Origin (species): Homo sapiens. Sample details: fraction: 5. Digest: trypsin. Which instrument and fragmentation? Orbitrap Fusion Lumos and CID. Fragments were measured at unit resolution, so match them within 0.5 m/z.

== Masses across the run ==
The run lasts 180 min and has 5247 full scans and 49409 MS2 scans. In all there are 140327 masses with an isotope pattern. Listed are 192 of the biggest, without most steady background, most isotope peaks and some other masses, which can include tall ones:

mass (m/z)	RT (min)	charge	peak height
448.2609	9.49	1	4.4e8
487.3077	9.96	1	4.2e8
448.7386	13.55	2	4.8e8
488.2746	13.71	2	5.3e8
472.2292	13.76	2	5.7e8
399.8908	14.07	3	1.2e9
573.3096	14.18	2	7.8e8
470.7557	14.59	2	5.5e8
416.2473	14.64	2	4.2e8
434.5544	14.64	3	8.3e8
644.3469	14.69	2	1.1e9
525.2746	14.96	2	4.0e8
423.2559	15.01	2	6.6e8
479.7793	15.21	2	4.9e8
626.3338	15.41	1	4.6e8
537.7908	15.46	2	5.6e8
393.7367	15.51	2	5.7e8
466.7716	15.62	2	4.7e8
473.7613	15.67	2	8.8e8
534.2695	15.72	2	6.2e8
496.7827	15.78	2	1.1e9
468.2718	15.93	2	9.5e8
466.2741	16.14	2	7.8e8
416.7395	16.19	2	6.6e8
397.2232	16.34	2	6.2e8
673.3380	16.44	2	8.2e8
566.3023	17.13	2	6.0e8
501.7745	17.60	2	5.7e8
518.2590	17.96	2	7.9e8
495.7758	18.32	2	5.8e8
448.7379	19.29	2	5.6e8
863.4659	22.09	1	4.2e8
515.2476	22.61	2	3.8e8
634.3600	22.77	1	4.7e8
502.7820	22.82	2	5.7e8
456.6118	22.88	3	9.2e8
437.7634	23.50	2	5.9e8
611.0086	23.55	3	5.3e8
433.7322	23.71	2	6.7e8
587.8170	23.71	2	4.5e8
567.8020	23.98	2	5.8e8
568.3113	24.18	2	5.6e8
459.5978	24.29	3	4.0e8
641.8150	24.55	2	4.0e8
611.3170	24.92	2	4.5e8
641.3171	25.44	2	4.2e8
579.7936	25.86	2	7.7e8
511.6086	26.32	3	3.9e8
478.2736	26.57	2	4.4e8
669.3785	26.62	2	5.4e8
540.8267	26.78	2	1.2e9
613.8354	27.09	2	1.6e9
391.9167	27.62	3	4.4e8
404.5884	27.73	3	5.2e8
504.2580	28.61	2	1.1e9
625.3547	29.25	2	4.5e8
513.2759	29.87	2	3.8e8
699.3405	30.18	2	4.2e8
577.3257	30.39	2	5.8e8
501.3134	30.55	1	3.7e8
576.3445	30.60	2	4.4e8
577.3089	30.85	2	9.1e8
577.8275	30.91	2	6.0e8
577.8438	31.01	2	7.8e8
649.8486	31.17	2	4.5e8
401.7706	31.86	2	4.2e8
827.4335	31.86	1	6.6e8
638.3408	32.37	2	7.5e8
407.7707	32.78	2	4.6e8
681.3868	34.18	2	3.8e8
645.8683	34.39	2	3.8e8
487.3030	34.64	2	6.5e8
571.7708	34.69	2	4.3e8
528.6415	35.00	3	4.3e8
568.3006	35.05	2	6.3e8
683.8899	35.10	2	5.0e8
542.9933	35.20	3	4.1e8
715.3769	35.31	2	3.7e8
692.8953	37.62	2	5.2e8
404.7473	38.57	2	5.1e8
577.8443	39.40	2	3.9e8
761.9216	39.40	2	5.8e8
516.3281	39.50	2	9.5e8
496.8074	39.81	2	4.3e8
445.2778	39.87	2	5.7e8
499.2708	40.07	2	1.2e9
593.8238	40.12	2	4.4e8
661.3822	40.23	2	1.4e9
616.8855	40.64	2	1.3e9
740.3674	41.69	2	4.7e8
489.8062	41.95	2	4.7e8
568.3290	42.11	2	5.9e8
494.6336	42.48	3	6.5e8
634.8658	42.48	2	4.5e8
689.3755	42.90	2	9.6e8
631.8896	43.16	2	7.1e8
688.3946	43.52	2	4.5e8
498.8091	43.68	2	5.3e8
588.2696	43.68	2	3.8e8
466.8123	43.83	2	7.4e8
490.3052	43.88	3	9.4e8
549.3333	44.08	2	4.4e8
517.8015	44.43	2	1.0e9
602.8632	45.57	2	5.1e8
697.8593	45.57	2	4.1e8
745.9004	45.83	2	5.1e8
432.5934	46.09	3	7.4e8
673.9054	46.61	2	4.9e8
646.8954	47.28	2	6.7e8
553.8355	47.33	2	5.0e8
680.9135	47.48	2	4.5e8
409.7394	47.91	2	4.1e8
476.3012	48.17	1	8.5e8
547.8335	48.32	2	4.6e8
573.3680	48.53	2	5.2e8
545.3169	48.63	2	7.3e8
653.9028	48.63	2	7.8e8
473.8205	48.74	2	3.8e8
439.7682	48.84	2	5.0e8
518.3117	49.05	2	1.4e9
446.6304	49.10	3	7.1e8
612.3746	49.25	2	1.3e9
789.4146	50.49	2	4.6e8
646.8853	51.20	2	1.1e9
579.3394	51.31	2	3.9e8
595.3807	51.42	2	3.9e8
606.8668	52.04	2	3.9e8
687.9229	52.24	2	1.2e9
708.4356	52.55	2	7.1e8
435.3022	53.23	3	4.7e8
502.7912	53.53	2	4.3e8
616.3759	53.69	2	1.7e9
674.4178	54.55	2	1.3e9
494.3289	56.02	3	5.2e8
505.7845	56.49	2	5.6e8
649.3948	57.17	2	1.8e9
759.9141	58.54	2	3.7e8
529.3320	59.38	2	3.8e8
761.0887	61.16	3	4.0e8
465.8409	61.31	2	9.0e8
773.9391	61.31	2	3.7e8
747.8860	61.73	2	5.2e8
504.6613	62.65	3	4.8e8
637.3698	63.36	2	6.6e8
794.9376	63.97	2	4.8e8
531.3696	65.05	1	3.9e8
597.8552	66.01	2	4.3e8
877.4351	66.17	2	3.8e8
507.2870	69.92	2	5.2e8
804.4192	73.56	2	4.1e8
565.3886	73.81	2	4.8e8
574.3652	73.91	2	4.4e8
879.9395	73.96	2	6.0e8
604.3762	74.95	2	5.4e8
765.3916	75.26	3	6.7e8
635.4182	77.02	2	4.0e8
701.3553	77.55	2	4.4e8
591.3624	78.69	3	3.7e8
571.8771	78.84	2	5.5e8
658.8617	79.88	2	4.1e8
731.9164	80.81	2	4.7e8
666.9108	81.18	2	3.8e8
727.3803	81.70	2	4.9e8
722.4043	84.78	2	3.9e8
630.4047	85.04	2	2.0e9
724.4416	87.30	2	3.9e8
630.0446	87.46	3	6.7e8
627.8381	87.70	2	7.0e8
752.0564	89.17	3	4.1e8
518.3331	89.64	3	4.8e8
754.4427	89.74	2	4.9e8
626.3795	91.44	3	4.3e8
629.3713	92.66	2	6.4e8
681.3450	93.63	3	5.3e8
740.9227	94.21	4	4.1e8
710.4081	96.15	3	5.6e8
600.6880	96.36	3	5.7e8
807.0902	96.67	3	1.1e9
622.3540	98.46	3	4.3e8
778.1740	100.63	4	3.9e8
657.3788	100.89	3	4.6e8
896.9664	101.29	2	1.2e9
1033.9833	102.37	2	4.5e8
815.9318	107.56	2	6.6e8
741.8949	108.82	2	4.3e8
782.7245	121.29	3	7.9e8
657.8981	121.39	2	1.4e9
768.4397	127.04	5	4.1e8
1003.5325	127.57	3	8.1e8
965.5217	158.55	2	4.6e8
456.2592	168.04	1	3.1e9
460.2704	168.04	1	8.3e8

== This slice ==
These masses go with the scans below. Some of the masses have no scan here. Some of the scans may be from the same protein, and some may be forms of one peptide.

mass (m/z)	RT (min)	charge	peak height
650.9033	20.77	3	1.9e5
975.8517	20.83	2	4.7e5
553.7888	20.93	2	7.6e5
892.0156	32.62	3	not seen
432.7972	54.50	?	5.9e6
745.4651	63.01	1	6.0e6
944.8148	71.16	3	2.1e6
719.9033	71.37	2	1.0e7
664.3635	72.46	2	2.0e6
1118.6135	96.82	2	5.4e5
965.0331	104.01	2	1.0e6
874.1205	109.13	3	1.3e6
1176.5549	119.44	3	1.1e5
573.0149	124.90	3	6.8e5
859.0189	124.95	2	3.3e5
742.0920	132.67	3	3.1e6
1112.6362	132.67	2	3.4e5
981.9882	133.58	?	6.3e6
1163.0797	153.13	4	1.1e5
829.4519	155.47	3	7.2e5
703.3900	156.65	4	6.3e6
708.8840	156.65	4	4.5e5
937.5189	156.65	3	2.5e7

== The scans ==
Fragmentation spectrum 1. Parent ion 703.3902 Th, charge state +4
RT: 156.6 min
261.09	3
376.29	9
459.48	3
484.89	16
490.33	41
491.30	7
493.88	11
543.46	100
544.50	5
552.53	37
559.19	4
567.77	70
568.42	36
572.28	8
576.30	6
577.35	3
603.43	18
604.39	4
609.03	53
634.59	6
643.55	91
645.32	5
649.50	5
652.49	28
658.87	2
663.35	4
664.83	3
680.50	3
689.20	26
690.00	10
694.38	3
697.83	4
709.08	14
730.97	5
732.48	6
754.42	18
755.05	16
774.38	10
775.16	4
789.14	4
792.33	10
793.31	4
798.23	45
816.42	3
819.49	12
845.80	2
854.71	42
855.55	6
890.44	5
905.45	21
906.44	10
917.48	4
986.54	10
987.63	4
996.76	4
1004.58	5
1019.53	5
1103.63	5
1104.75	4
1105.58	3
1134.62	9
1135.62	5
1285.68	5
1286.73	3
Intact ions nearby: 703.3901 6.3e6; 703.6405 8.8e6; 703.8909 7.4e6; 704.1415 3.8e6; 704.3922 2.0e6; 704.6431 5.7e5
Fragment assignments:
  376.29 y1
  490.33 y2
  491.30 y2 iso1
  552.53 b8++
  567.77 y8++
  572.28 b3
  603.43 y3
  604.39 y3 iso1
  609.03 b9++
  643.55 b10-H2O++
  649.50 y9++
  652.49 b10++
  689.20 y10-H2O++ or y10-NH3++
  697.83 y10++
  709.08 b11++
  732.48 y4
  754.42 y11++
  798.23 y12++
  816.42 b5
  819.49 y5
  854.71 y13++
  890.44 y6
  917.48 b6
  986.54 b7-H2O
  987.63 b7-H2O iso1
  996.76 b16++
  1004.58 b7
  1019.53 y7-H2O
  1103.63 b8
  1134.62 y8
  1135.62 y8 iso1
  1285.68 b10-H2O
Best hit: [TMT6plex]-NVEPFTSVLSLPYPFASEINK[TMT6plex]
Posterior probability: 0.99
From: Large ribosomal subunit protein uL1m (MRPL1, Q9BYD6)

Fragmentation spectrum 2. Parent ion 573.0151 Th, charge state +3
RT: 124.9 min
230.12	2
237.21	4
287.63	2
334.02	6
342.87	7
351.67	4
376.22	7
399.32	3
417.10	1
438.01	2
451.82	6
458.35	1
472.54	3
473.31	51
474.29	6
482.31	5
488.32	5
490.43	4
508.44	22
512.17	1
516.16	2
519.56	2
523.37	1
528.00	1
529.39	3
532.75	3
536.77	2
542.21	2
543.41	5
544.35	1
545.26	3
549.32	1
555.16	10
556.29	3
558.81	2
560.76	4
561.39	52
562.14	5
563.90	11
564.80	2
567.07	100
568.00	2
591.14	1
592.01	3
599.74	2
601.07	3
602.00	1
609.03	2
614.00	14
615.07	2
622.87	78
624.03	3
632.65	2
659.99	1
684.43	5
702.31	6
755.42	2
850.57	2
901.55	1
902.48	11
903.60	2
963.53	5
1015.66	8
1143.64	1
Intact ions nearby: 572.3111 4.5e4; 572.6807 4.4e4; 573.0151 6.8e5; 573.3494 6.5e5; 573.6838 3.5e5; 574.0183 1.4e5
Fragment assignments:
  237.21 y2++
  351.67 y4++
  376.22 y1
  399.32 y5-H2O++
  451.82 b6++
  473.31 y2
  474.29 y2 iso1
  508.44 b7++
  543.41 b3
  544.35 b3 iso1
  567.07 p-H2O+++
  614.00 b9-H2O++
  622.87 b9++
  684.43 y4-H2O
  702.31 y4
  755.42 b5
  902.48 b6
  903.60 b6 iso1
  1015.66 b7
  1143.64 b8
Best hit: [TMT6plex]-SLLPDFLQTPK[TMT6plex]
Posterior probability: 0.99
From: RecQ-like DNA helicase BLM (BLM, P54132)

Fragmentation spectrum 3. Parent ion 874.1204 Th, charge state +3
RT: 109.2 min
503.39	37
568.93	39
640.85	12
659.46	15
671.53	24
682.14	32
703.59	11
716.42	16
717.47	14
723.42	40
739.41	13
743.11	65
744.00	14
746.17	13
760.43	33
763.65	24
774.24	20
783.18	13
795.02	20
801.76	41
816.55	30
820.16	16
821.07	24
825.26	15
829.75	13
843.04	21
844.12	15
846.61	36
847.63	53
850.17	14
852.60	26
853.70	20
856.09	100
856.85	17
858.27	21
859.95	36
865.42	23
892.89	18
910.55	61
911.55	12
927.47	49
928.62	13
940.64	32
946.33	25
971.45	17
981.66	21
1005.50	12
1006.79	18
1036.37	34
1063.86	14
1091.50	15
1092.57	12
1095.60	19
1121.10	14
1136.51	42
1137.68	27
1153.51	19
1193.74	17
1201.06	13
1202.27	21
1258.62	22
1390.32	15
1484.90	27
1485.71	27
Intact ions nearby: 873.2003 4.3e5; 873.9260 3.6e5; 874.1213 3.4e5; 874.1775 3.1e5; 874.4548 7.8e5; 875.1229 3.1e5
Fragment assignments:
  503.39 b8++
  568.93 b9++
  682.14 b11++
  723.42 b5
  743.11 y13++
  763.65 b12++
  856.09 b14++
  865.42 y15++
  910.55 y8
  911.55 y8 iso1
  981.66 y9
  1005.50 b8
  1095.60 y10
  1136.51 b9
  1137.68 b9 iso1
  1258.62 y11
  1484.90 y13
  1485.71 y13 iso1
Best hit: [TMT6plex]-HGNGQPANMPEYNAPALLELVR
Posterior probability: 0.90
From: Angiomotin-like protein 1 (AMOTL1, Q8IY63)

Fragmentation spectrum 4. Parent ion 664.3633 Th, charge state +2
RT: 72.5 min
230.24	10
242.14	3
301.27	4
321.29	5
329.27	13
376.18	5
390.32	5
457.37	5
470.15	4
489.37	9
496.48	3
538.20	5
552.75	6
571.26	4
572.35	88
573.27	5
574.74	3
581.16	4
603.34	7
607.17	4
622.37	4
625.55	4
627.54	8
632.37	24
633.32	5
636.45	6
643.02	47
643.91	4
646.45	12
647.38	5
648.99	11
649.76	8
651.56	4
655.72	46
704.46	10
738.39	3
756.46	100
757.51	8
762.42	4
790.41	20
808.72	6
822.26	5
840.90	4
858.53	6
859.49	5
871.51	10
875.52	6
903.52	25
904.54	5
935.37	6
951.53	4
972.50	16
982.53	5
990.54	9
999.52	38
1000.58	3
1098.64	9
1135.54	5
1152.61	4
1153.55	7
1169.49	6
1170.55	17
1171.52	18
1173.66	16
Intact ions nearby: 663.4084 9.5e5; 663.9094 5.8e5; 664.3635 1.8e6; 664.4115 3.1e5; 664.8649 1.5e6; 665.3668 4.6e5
Fragment assignments:
  301.27 a1
  329.27 b1
  457.37 b2
  572.35 b3
  573.27 b3 iso1
  655.72 p-H2O++
  738.39 y6-H2O
  756.46 y6
  757.51 y6 iso1
  762.42 a5
  790.41 b5
  871.51 y7
  875.52 a6
  903.52 b6
  904.54 b6 iso1
  972.50 b7-H2O
  982.53 y8-NH3
  990.54 b7
  999.52 y8
  1000.58 y8 iso1
  1135.54 b8-H2O
  1153.55 b8
Best hit: [TMT6plex]-VQDAFISYR
Posterior probability: 0.99
From: Lysine-specific demethylase 6A (KDM6A, O15550) (or a close relative)

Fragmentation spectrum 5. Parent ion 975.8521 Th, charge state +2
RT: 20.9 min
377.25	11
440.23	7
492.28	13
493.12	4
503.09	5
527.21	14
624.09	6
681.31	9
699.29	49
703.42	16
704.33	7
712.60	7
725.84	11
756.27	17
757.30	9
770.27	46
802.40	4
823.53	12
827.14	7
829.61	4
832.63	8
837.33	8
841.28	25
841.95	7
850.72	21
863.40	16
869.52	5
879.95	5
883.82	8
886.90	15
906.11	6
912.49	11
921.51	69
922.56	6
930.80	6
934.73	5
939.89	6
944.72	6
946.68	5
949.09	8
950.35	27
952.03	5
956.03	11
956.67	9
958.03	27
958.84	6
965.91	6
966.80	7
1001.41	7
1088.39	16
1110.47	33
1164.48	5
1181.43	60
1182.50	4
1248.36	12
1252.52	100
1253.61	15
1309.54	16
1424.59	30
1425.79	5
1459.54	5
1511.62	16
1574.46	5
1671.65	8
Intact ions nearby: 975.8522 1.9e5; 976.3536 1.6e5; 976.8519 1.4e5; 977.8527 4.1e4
Fragment assignments:
  377.25 b1
  440.23 y3
  492.28 b2
  493.12 b2 iso1
  527.21 y4
  681.31 y6-H2O
  699.29 y6
  703.42 b4
  704.33 b4 iso1
  770.27 y7
  841.28 y8
  863.40 b5
  950.35 b6
  966.80 p-H2O++
  1001.41 y9
  1088.39 y10
  1110.47 b7
  1164.48 b8-NH3
  1181.43 b8
  1182.50 b8 iso1
  1248.36 y11
  1252.52 b9
  1253.61 b9 iso1
  1309.54 b10
  1424.59 b11
  1459.54 y13
  1511.62 b12
  1574.46 y14
  1671.65 b13
Best hit: [TMT6plex]-M[Oxidation]DPNC[Carbamidomethyl]SC[Carbamidomethyl]AAGDSC[Carbamidomethyl]TC[Carbamidomethyl]
Posterior probability: 0.99
From: Metallothionein-2 (MT2A, P02795)

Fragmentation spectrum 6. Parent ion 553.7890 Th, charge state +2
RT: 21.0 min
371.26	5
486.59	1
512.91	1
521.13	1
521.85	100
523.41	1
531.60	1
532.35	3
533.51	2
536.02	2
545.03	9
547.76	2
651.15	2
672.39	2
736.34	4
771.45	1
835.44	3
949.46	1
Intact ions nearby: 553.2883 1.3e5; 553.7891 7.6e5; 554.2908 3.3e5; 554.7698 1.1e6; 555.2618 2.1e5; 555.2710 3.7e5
Fragment assignments:
  371.26 y3
  545.03 p-H2O++
  736.34 b4
  835.44 b5
Best hit: [TMT6plex]-EM[Oxidation]TEVPR
Posterior probability: 0.90
From: Activating signal cointegrator 1 complex subunit 3 (ASCC3, Q8N3C0)

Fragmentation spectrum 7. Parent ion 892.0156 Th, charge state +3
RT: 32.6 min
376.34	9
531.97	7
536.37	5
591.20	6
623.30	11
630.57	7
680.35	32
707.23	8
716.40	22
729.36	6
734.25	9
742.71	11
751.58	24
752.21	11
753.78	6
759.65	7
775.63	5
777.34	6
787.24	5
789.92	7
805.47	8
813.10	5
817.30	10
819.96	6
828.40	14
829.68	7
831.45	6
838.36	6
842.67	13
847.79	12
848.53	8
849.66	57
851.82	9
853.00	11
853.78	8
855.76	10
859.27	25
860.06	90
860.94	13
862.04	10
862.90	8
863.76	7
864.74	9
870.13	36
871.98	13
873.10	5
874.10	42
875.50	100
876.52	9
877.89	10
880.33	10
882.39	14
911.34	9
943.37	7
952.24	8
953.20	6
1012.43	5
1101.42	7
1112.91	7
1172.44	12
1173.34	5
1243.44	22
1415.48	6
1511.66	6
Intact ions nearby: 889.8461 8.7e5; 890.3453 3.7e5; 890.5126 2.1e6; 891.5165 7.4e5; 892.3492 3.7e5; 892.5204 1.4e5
Fragment assignments:
  376.34 y1 or y5++
  536.37 y2
  623.30 y3
  680.35 y4
  707.23 y11-H2O++
  716.40 y11++
  742.71 b12-H2O++ or y12-H2O++
  752.21 b12++ or y12++
  787.24 y13++
  882.39 b14++
  911.34 y6 or y15++
  1012.43 y7
  1101.42 b7
  1172.44 y8 or b8
  1243.44 b9
  1415.48 b11
Best hit: [TMT6plex]-M[Oxidation]DPNC[Trioxidation]SC[Carbamidomethyl]AAGDSC[Carbamidomethyl]TC[Carbamidomethyl]AGSC[Carbamidomethyl]K[TMT6plex]
Posterior probability: 0.80
Not ruled out: something unlisted [0.20]
From: Metallothionein-2 (MT2A, P02795), if the peptide is right

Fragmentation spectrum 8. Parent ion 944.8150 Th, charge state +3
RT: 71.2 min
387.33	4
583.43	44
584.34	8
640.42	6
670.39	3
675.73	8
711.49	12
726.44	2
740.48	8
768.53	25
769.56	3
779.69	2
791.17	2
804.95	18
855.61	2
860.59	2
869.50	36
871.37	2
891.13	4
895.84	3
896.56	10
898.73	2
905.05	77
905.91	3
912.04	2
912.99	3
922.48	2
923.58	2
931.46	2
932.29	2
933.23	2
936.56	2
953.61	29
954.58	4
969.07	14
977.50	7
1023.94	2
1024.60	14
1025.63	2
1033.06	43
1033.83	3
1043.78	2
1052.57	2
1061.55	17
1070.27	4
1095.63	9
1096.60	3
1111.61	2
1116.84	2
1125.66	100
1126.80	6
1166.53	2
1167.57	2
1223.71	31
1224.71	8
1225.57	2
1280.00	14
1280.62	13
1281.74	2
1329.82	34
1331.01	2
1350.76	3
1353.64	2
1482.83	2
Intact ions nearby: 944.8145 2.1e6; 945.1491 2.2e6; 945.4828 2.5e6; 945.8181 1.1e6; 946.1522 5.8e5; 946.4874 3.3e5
Fragment assignments:
  387.33 y3
  583.43 y5
  584.34 y5 iso1
  640.42 b9++
  670.39 b4
  711.49 y6
  740.48 b11++
  768.53 y7
  769.56 y7 iso1
  804.95 b12++
  869.50 b13++
  896.56 y8
  905.05 b14++
  922.48 b6
  931.46 b15-H2O++
  936.56 y9-NH3
  953.61 y9
  954.58 y9 iso1
  969.07 b16++
  1024.60 y10
  1025.63 y10 iso1
  1033.06 b17++
  1061.55 b18++
  1095.63 y11
  1096.60 y11 iso1
  1125.66 b19++
  1166.53 b8
  1167.57 b8 iso1
  1223.71 b21++
  1280.00 b22++
  1329.82 b23++
  1350.76 b10
  1482.83 y14
Best hit: [TMT6plex]-QLAQHDEDLAEEEAAGQGQPVLVR
Posterior probability: 0.99
From: MAP kinase-interacting serine/threonine-protein kinase 2 (MKNK2, Q9HBH9)

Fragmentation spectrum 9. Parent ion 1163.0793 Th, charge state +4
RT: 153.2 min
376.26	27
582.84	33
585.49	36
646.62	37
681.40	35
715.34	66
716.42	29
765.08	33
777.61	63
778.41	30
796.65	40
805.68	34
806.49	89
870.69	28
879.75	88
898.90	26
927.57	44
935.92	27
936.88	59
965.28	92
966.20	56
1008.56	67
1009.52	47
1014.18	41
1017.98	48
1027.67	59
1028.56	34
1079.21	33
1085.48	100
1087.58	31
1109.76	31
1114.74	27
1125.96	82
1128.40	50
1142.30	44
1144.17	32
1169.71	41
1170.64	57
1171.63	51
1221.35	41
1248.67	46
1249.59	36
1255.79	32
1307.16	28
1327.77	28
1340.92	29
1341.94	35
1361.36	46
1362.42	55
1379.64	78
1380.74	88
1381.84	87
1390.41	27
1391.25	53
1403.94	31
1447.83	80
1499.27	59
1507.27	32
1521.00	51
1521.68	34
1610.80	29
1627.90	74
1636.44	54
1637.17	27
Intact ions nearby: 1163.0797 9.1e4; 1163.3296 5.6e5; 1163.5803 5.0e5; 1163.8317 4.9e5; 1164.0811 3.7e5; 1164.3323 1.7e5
Fragment assignments:
  376.26 y1
  681.40 y4
  715.34 b4
  716.42 b4 iso1
  796.65 y5
  935.92 y15++
  1008.56 b7
  1009.52 b7 iso1
  1169.71 y8
  1327.77 y10
  1340.92 b23++
  1379.64 b12
  1390.41 b24++
  1610.80 y13
Best hit: [TMT6plex]-LQEDPPVGVSGAPSENNIM[Oxidation]QWNAVIFGPEGTPFEDGTFK[TMT6plex]
Posterior probability: 0.90
From: Ubiquitin-conjugating enzyme E2 B (UBE2B, P63146)

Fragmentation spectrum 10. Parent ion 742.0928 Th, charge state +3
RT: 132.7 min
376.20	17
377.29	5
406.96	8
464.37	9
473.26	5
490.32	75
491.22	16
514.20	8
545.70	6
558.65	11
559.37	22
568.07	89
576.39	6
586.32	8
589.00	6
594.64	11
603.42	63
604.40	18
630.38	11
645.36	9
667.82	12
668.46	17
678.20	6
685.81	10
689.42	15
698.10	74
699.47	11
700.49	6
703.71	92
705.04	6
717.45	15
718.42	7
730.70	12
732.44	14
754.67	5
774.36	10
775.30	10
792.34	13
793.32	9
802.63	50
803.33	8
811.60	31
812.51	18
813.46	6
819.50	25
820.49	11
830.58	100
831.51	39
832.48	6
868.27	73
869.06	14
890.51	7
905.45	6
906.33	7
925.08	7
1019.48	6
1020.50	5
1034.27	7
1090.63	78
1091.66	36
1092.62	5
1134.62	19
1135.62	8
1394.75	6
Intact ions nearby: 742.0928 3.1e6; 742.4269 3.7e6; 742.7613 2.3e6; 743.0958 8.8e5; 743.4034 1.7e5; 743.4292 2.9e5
Against scan 1, the neutral mass is about 586.28 Da lighter. Recurring here: scan 1's y3, y4, y5, y6, y8, y8++, y10++ and y11++. Shifted by that mass, divided by the ion's charge: that scan's b16++ to 703.71 (b11++ here).
Fragment assignments:
  376.20 y1
  377.29 y1 iso1
  464.37 b7++
  473.26 y2-NH3
  490.32 y2
  491.22 y2 iso1
  568.07 y8++
  594.64 b9++
  603.42 y3
  604.40 y3 iso1
  630.38 b4
  667.82 b10++
  698.10 y10++
  699.47 b5-H2O
  703.71 b11++
  717.45 b5
  718.42 b5 iso1
  732.44 y4
  754.67 y11++
  802.63 b13-H2O++
  811.60 b13++
  819.50 y5
  820.49 y5 iso1
  830.58 b6
  831.51 b6 iso1
  868.27 b14++
  890.51 y6
  925.08 b15++
  1019.48 y7-H2O
  1090.63 b8
  1091.66 b8 iso1
  1134.62 y8
  1135.62 y8 iso1
  1394.75 y10
Best hit: [TMT6plex]-TSVLSLPYPFASEINK[TMT6plex]
Posterior probability: 0.99
From: Large ribosomal subunit protein uL1m (MRPL1, Q9BYD6)

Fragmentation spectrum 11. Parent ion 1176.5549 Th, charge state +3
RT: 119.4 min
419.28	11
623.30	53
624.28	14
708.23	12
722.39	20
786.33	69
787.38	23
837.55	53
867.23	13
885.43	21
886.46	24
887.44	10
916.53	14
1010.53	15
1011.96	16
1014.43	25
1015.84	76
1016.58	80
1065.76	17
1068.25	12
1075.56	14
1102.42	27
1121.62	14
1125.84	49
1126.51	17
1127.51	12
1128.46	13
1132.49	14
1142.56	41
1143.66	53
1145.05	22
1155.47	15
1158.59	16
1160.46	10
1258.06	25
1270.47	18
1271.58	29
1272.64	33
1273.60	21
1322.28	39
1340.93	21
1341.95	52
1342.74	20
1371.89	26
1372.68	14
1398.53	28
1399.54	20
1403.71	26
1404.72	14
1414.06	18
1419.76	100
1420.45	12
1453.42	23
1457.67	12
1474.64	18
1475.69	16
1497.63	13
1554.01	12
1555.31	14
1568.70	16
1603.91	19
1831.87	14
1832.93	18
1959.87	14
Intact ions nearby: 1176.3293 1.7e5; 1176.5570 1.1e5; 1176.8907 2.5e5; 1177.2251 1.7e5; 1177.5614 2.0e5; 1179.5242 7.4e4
Fragment assignments:
  419.28 y3
  623.30 y5
  624.28 y5 iso1
  786.33 y6
  787.38 y6 iso1
  867.23 b14++
  885.43 y7
  886.46 b6
  887.44 b6 iso1
  916.53 b15++
  1014.43 y8
  1015.84 b17++
  1065.76 b18++
  1102.42 b8
  1128.46 y19++
  1142.56 y9
  1258.06 b21++
  1270.47 y10
  1272.64 b10
  1273.60 b10 iso1
  1322.28 b22++
  1371.89 b23++
  1398.53 y11
  1399.54 y11 iso1
  1403.71 b11
  1404.72 b11 iso1
  1453.42 b24++
  1474.64 b12
  1475.69 b12 iso1
  1497.63 y12
  1555.31 b26++
  1568.70 y13
  1603.91 b13
  1831.87 b15
  1832.93 b15 iso1
  1959.87 b16
Best hit: [TMT6plex]-VAEDLESEGLMAEEVQAVQQQEVYGM[Oxidation]M[Oxidation]PR
Posterior probability: 0.99
From: Spectrin alpha chain, non-erythrocytic 1 (SPTAN1, Q13813)

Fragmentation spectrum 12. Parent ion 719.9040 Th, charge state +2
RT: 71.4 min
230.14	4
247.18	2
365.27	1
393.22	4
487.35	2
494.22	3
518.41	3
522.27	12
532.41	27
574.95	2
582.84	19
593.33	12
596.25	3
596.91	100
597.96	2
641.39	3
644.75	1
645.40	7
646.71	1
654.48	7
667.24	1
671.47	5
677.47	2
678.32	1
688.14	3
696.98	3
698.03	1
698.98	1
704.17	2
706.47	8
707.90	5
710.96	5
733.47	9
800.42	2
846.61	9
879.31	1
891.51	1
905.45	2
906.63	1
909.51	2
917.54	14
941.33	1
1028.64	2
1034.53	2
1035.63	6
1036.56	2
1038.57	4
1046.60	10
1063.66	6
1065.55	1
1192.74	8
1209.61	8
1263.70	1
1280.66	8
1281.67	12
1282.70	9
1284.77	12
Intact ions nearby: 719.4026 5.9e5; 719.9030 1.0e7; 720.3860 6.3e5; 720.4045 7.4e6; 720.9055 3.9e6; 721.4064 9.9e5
Fragment assignments:
  230.14 y2-NH3
  247.18 y2
  393.22 b1
  494.22 a2
  522.27 b2
  532.41 b5++
  593.33 b3
  596.91 b6++
  645.40 b7++
  706.47 b4
  710.96 p-H2O++
  733.47 y4
  846.61 y5
  917.54 y6
  1035.63 a5
  1046.60 y7
  1063.66 b5
  1192.74 b6
Best hit: [TMT6plex]-YEALK[TMT6plex]EPM
Posterior probability: 0.99
From: Spectrin alpha chain, non-erythrocytic 1 (SPTAN1, Q13813)

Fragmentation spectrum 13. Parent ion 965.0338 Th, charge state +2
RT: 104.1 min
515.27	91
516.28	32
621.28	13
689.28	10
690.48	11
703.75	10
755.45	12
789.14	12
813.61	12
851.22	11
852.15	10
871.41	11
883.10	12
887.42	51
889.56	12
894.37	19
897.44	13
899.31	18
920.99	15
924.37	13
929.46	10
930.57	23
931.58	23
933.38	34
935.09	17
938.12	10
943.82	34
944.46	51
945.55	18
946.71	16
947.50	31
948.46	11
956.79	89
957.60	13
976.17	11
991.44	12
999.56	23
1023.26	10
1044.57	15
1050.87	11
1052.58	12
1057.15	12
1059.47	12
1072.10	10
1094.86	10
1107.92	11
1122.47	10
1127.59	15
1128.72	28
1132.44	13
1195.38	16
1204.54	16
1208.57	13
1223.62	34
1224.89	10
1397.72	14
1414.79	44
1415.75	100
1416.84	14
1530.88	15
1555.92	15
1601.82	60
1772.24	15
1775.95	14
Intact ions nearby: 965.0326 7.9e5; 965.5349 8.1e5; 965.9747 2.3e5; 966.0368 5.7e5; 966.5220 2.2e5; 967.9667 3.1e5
Fragment assignments:
  515.27 b3
  516.28 b3 iso1
  689.28 y6
  930.57 y8
  999.56 b7
  1127.59 b8
  1223.62 b9-NH3
  1397.72 y12-NH3
  1414.79 y12
Best hit: [TMT6plex]-VADNQELQLSNLLSR
Posterior probability: 0.55
Not ruled out: [TMT6plex]-QRIQLMQEVDRQR [0.05]; something unlisted [0.40]
More than one sequence is compatible with the scan.
From: Telomerase-binding protein EST1A (SMG6, Q86US8), if the peptide is right

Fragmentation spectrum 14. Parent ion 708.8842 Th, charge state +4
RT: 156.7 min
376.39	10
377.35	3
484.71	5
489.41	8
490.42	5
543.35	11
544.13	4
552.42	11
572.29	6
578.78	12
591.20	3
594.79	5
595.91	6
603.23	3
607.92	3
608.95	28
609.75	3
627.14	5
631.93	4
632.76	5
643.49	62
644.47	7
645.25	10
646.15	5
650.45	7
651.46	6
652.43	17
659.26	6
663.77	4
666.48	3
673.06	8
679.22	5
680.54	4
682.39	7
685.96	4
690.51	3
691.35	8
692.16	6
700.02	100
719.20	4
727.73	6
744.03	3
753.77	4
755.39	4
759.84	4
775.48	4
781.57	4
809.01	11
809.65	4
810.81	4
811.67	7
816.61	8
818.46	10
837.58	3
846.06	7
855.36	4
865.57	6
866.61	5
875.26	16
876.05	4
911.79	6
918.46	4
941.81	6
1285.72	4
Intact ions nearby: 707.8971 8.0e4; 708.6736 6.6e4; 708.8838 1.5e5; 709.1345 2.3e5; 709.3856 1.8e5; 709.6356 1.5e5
Fragment assignments:
  376.39 y1
  377.35 y1 iso1
  552.42 b8++
  572.29 b3
  578.78 y8++
  608.95 b9++
  643.49 b10-H2O++
  652.43 b10++ or b4-NH3
  700.02 b11-H2O++ or y10-H2O++
  809.01 y12++
  865.57 y13++
Best hit: [TMT6plex]-NVEPFTSVLSLPYPFASEINK[TMT6plex] + a sodium ion in place of a proton (+21.982 Da) (site open)
Posterior probability: 0.40
Not ruled out: something unlisted [0.60]
From: Large ribosomal subunit protein uL1m (MRPL1, Q9BYD6), if the peptide is right

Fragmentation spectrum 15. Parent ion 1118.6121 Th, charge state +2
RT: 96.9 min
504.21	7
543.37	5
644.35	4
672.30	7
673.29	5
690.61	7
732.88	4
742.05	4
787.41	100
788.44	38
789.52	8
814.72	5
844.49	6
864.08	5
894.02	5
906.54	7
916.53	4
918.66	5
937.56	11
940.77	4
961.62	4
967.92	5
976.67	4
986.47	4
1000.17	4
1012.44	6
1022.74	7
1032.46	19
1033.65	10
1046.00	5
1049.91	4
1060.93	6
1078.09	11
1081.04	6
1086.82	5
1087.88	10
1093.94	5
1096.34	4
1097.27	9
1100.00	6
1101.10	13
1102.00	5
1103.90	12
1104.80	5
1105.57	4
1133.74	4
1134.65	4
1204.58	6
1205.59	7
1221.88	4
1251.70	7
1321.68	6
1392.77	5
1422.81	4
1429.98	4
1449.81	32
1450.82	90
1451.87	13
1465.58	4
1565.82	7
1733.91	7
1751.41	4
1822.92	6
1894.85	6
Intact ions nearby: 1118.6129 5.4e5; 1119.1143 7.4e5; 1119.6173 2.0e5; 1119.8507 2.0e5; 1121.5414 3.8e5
Fragment assignments:
  504.21 y2
  543.37 b3
  644.35 a4
  672.30 b4
  787.41 b5
  788.44 b5 iso1
  844.49 b6
  918.66 y6
  986.47 b8
  1032.46 y8
  1033.65 y8 iso1
  1204.58 b10
  1321.68 y11
  1392.77 y12
  1449.81 y13
  1822.92 y16
Best hit: [TMT6plex]-IAEEN[Deamidated]GAAFAGGTSLIQK[TMT6plex]
Posterior probability: 0.98
From: Large ribosomal subunit protein uL1m (MRPL1, Q9BYD6)

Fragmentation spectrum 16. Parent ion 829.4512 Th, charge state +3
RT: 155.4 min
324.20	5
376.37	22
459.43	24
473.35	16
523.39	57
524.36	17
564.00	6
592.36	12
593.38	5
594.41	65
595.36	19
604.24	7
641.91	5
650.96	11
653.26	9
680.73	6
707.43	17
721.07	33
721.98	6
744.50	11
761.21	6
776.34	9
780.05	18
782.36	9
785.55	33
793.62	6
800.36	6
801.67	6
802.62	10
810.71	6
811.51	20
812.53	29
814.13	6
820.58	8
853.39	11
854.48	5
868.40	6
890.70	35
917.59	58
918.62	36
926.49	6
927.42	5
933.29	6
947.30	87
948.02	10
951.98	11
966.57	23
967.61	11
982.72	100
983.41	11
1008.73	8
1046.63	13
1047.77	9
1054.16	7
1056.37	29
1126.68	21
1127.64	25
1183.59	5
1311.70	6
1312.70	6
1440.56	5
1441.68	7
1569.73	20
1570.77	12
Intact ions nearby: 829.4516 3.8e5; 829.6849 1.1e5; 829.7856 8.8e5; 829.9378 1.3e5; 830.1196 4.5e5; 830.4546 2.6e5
Fragment assignments:
  376.37 y1
  459.43 y6++
  523.39 y2
  524.36 y2 iso1
  592.36 b8++
  594.41 y3
  595.36 y3 iso1
  653.26 b3
  707.43 y4
  721.07 b10++
  761.21 y11++
  776.34 b11-H2O++
  782.36 b4
  785.55 b11++
  802.62 y5-H2O
  820.58 y5
  853.39 b5
  854.48 b5 iso1
  890.70 b13++
  917.59 y6
  918.62 y6 iso1
  947.30 b14++
  966.57 b6
  967.61 b6 iso1
  982.72 b15++
  1046.63 y7
  1056.37 b16++
  1126.68 b7
  1183.59 b8
  1311.70 b9
  1312.70 b9 iso1
  1569.73 b11
  1570.77 b11 iso1
Best hit: [TMT6plex]-YFLEALC[Carbamidomethyl]GQEEPLLAFK[TMT6plex]
Posterior probability: 0.99
From: Telomerase-binding protein EST1A (SMG6, Q86US8)

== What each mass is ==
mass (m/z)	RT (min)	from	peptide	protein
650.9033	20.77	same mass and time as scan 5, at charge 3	[TMT6plex]-M[Oxidation]DPNC[Carbamidomethyl]SC[Carbamidomethyl]AAGDSC[Carbamidomethyl]TC[Carbamidomethyl]	MT2A
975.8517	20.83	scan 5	[TMT6plex]-M[Oxidation]DPNC[Carbamidomethyl]SC[Carbamidomethyl]AAGDSC[Carbamidomethyl]TC[Carbamidomethyl]	MT2A
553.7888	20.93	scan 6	[TMT6plex]-EM[Oxidation]TEVPR	ASCC3
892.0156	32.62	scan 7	[TMT6plex]-M[Oxidation]DPNC[Trioxidation]SC[Carbamidomethyl]AAGDSC[Carbamidomethyl]TC[Carbamidomethyl]AGSC[Carbamidomethyl]K[TMT6plex] (uncertain)	MT2A, if the peptide is right
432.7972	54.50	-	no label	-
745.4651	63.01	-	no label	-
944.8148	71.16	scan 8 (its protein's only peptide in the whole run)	[TMT6plex]-QLAQHDEDLAEEEAAGQGQPVLVR	MKNK2 (rests on one peptide)
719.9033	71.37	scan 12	[TMT6plex]-YEALK[TMT6plex]EPM	SPTAN1
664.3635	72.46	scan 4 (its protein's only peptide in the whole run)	[TMT6plex]-VQDAFISYR	KDM6A (or a close relative) (rests on one peptide)
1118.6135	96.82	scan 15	[TMT6plex]-IAEEN[Deamidated]GAAFAGGTSLIQK[TMT6plex]	MRPL1
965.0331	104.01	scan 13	[TMT6plex]-VADNQELQLSNLLSR (uncertain)	SMG6, if the peptide is right
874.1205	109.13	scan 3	[TMT6plex]-HGNGQPANMPEYNAPALLELVR	AMOTL1
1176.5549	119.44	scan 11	[TMT6plex]-VAEDLESEGLMAEEVQAVQQQEVYGM[Oxidation]M[Oxidation]PR	SPTAN1
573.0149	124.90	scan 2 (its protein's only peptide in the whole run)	[TMT6plex]-SLLPDFLQTPK[TMT6plex]	BLM (rests on one peptide)
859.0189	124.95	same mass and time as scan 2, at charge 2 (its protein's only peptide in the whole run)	[TMT6plex]-SLLPDFLQTPK[TMT6plex]	BLM (rests on one peptide)
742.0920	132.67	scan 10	[TMT6plex]-TSVLSLPYPFASEINK[TMT6plex]	MRPL1
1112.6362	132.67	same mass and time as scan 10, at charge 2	[TMT6plex]-TSVLSLPYPFASEINK[TMT6plex]	MRPL1
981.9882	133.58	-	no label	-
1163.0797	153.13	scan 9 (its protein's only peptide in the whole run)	[TMT6plex]-LQEDPPVGVSGAPSENNIM[Oxidation]QWNAVIFGPEGTPFEDGTFK[TMT6plex]	UBE2B (rests on one peptide)
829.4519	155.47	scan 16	[TMT6plex]-YFLEALC[Carbamidomethyl]GQEEPLLAFK[TMT6plex]	SMG6
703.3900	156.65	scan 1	[TMT6plex]-NVEPFTSVLSLPYPFASEINK[TMT6plex]	MRPL1
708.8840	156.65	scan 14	[TMT6plex]-NVEPFTSVLSLPYPFASEINK[TMT6plex] with a sodium ion in place of a proton (+21.982 Da) (unlocalised) (only a guess)	MRPL1, if the peptide is right
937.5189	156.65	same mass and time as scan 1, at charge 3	[TMT6plex]-NVEPFTSVLSLPYPFASEINK[TMT6plex]	MRPL1

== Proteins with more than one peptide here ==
- Scans 1, 10 and 15: 3 peptides of Large ribosomal subunit protein uL1m (MRPL1, Q9BYD6). These scans cover residues 136-156 and 169-186 of its 325 residues. Scan 14 may belong here too.
- Scans 11 and 12: 2 peptides of Spectrin alpha chain, non-erythrocytic 1 (SPTAN1, Q13813). These scans cover residues 766-773 and 1153-1181 of its 2472 residues.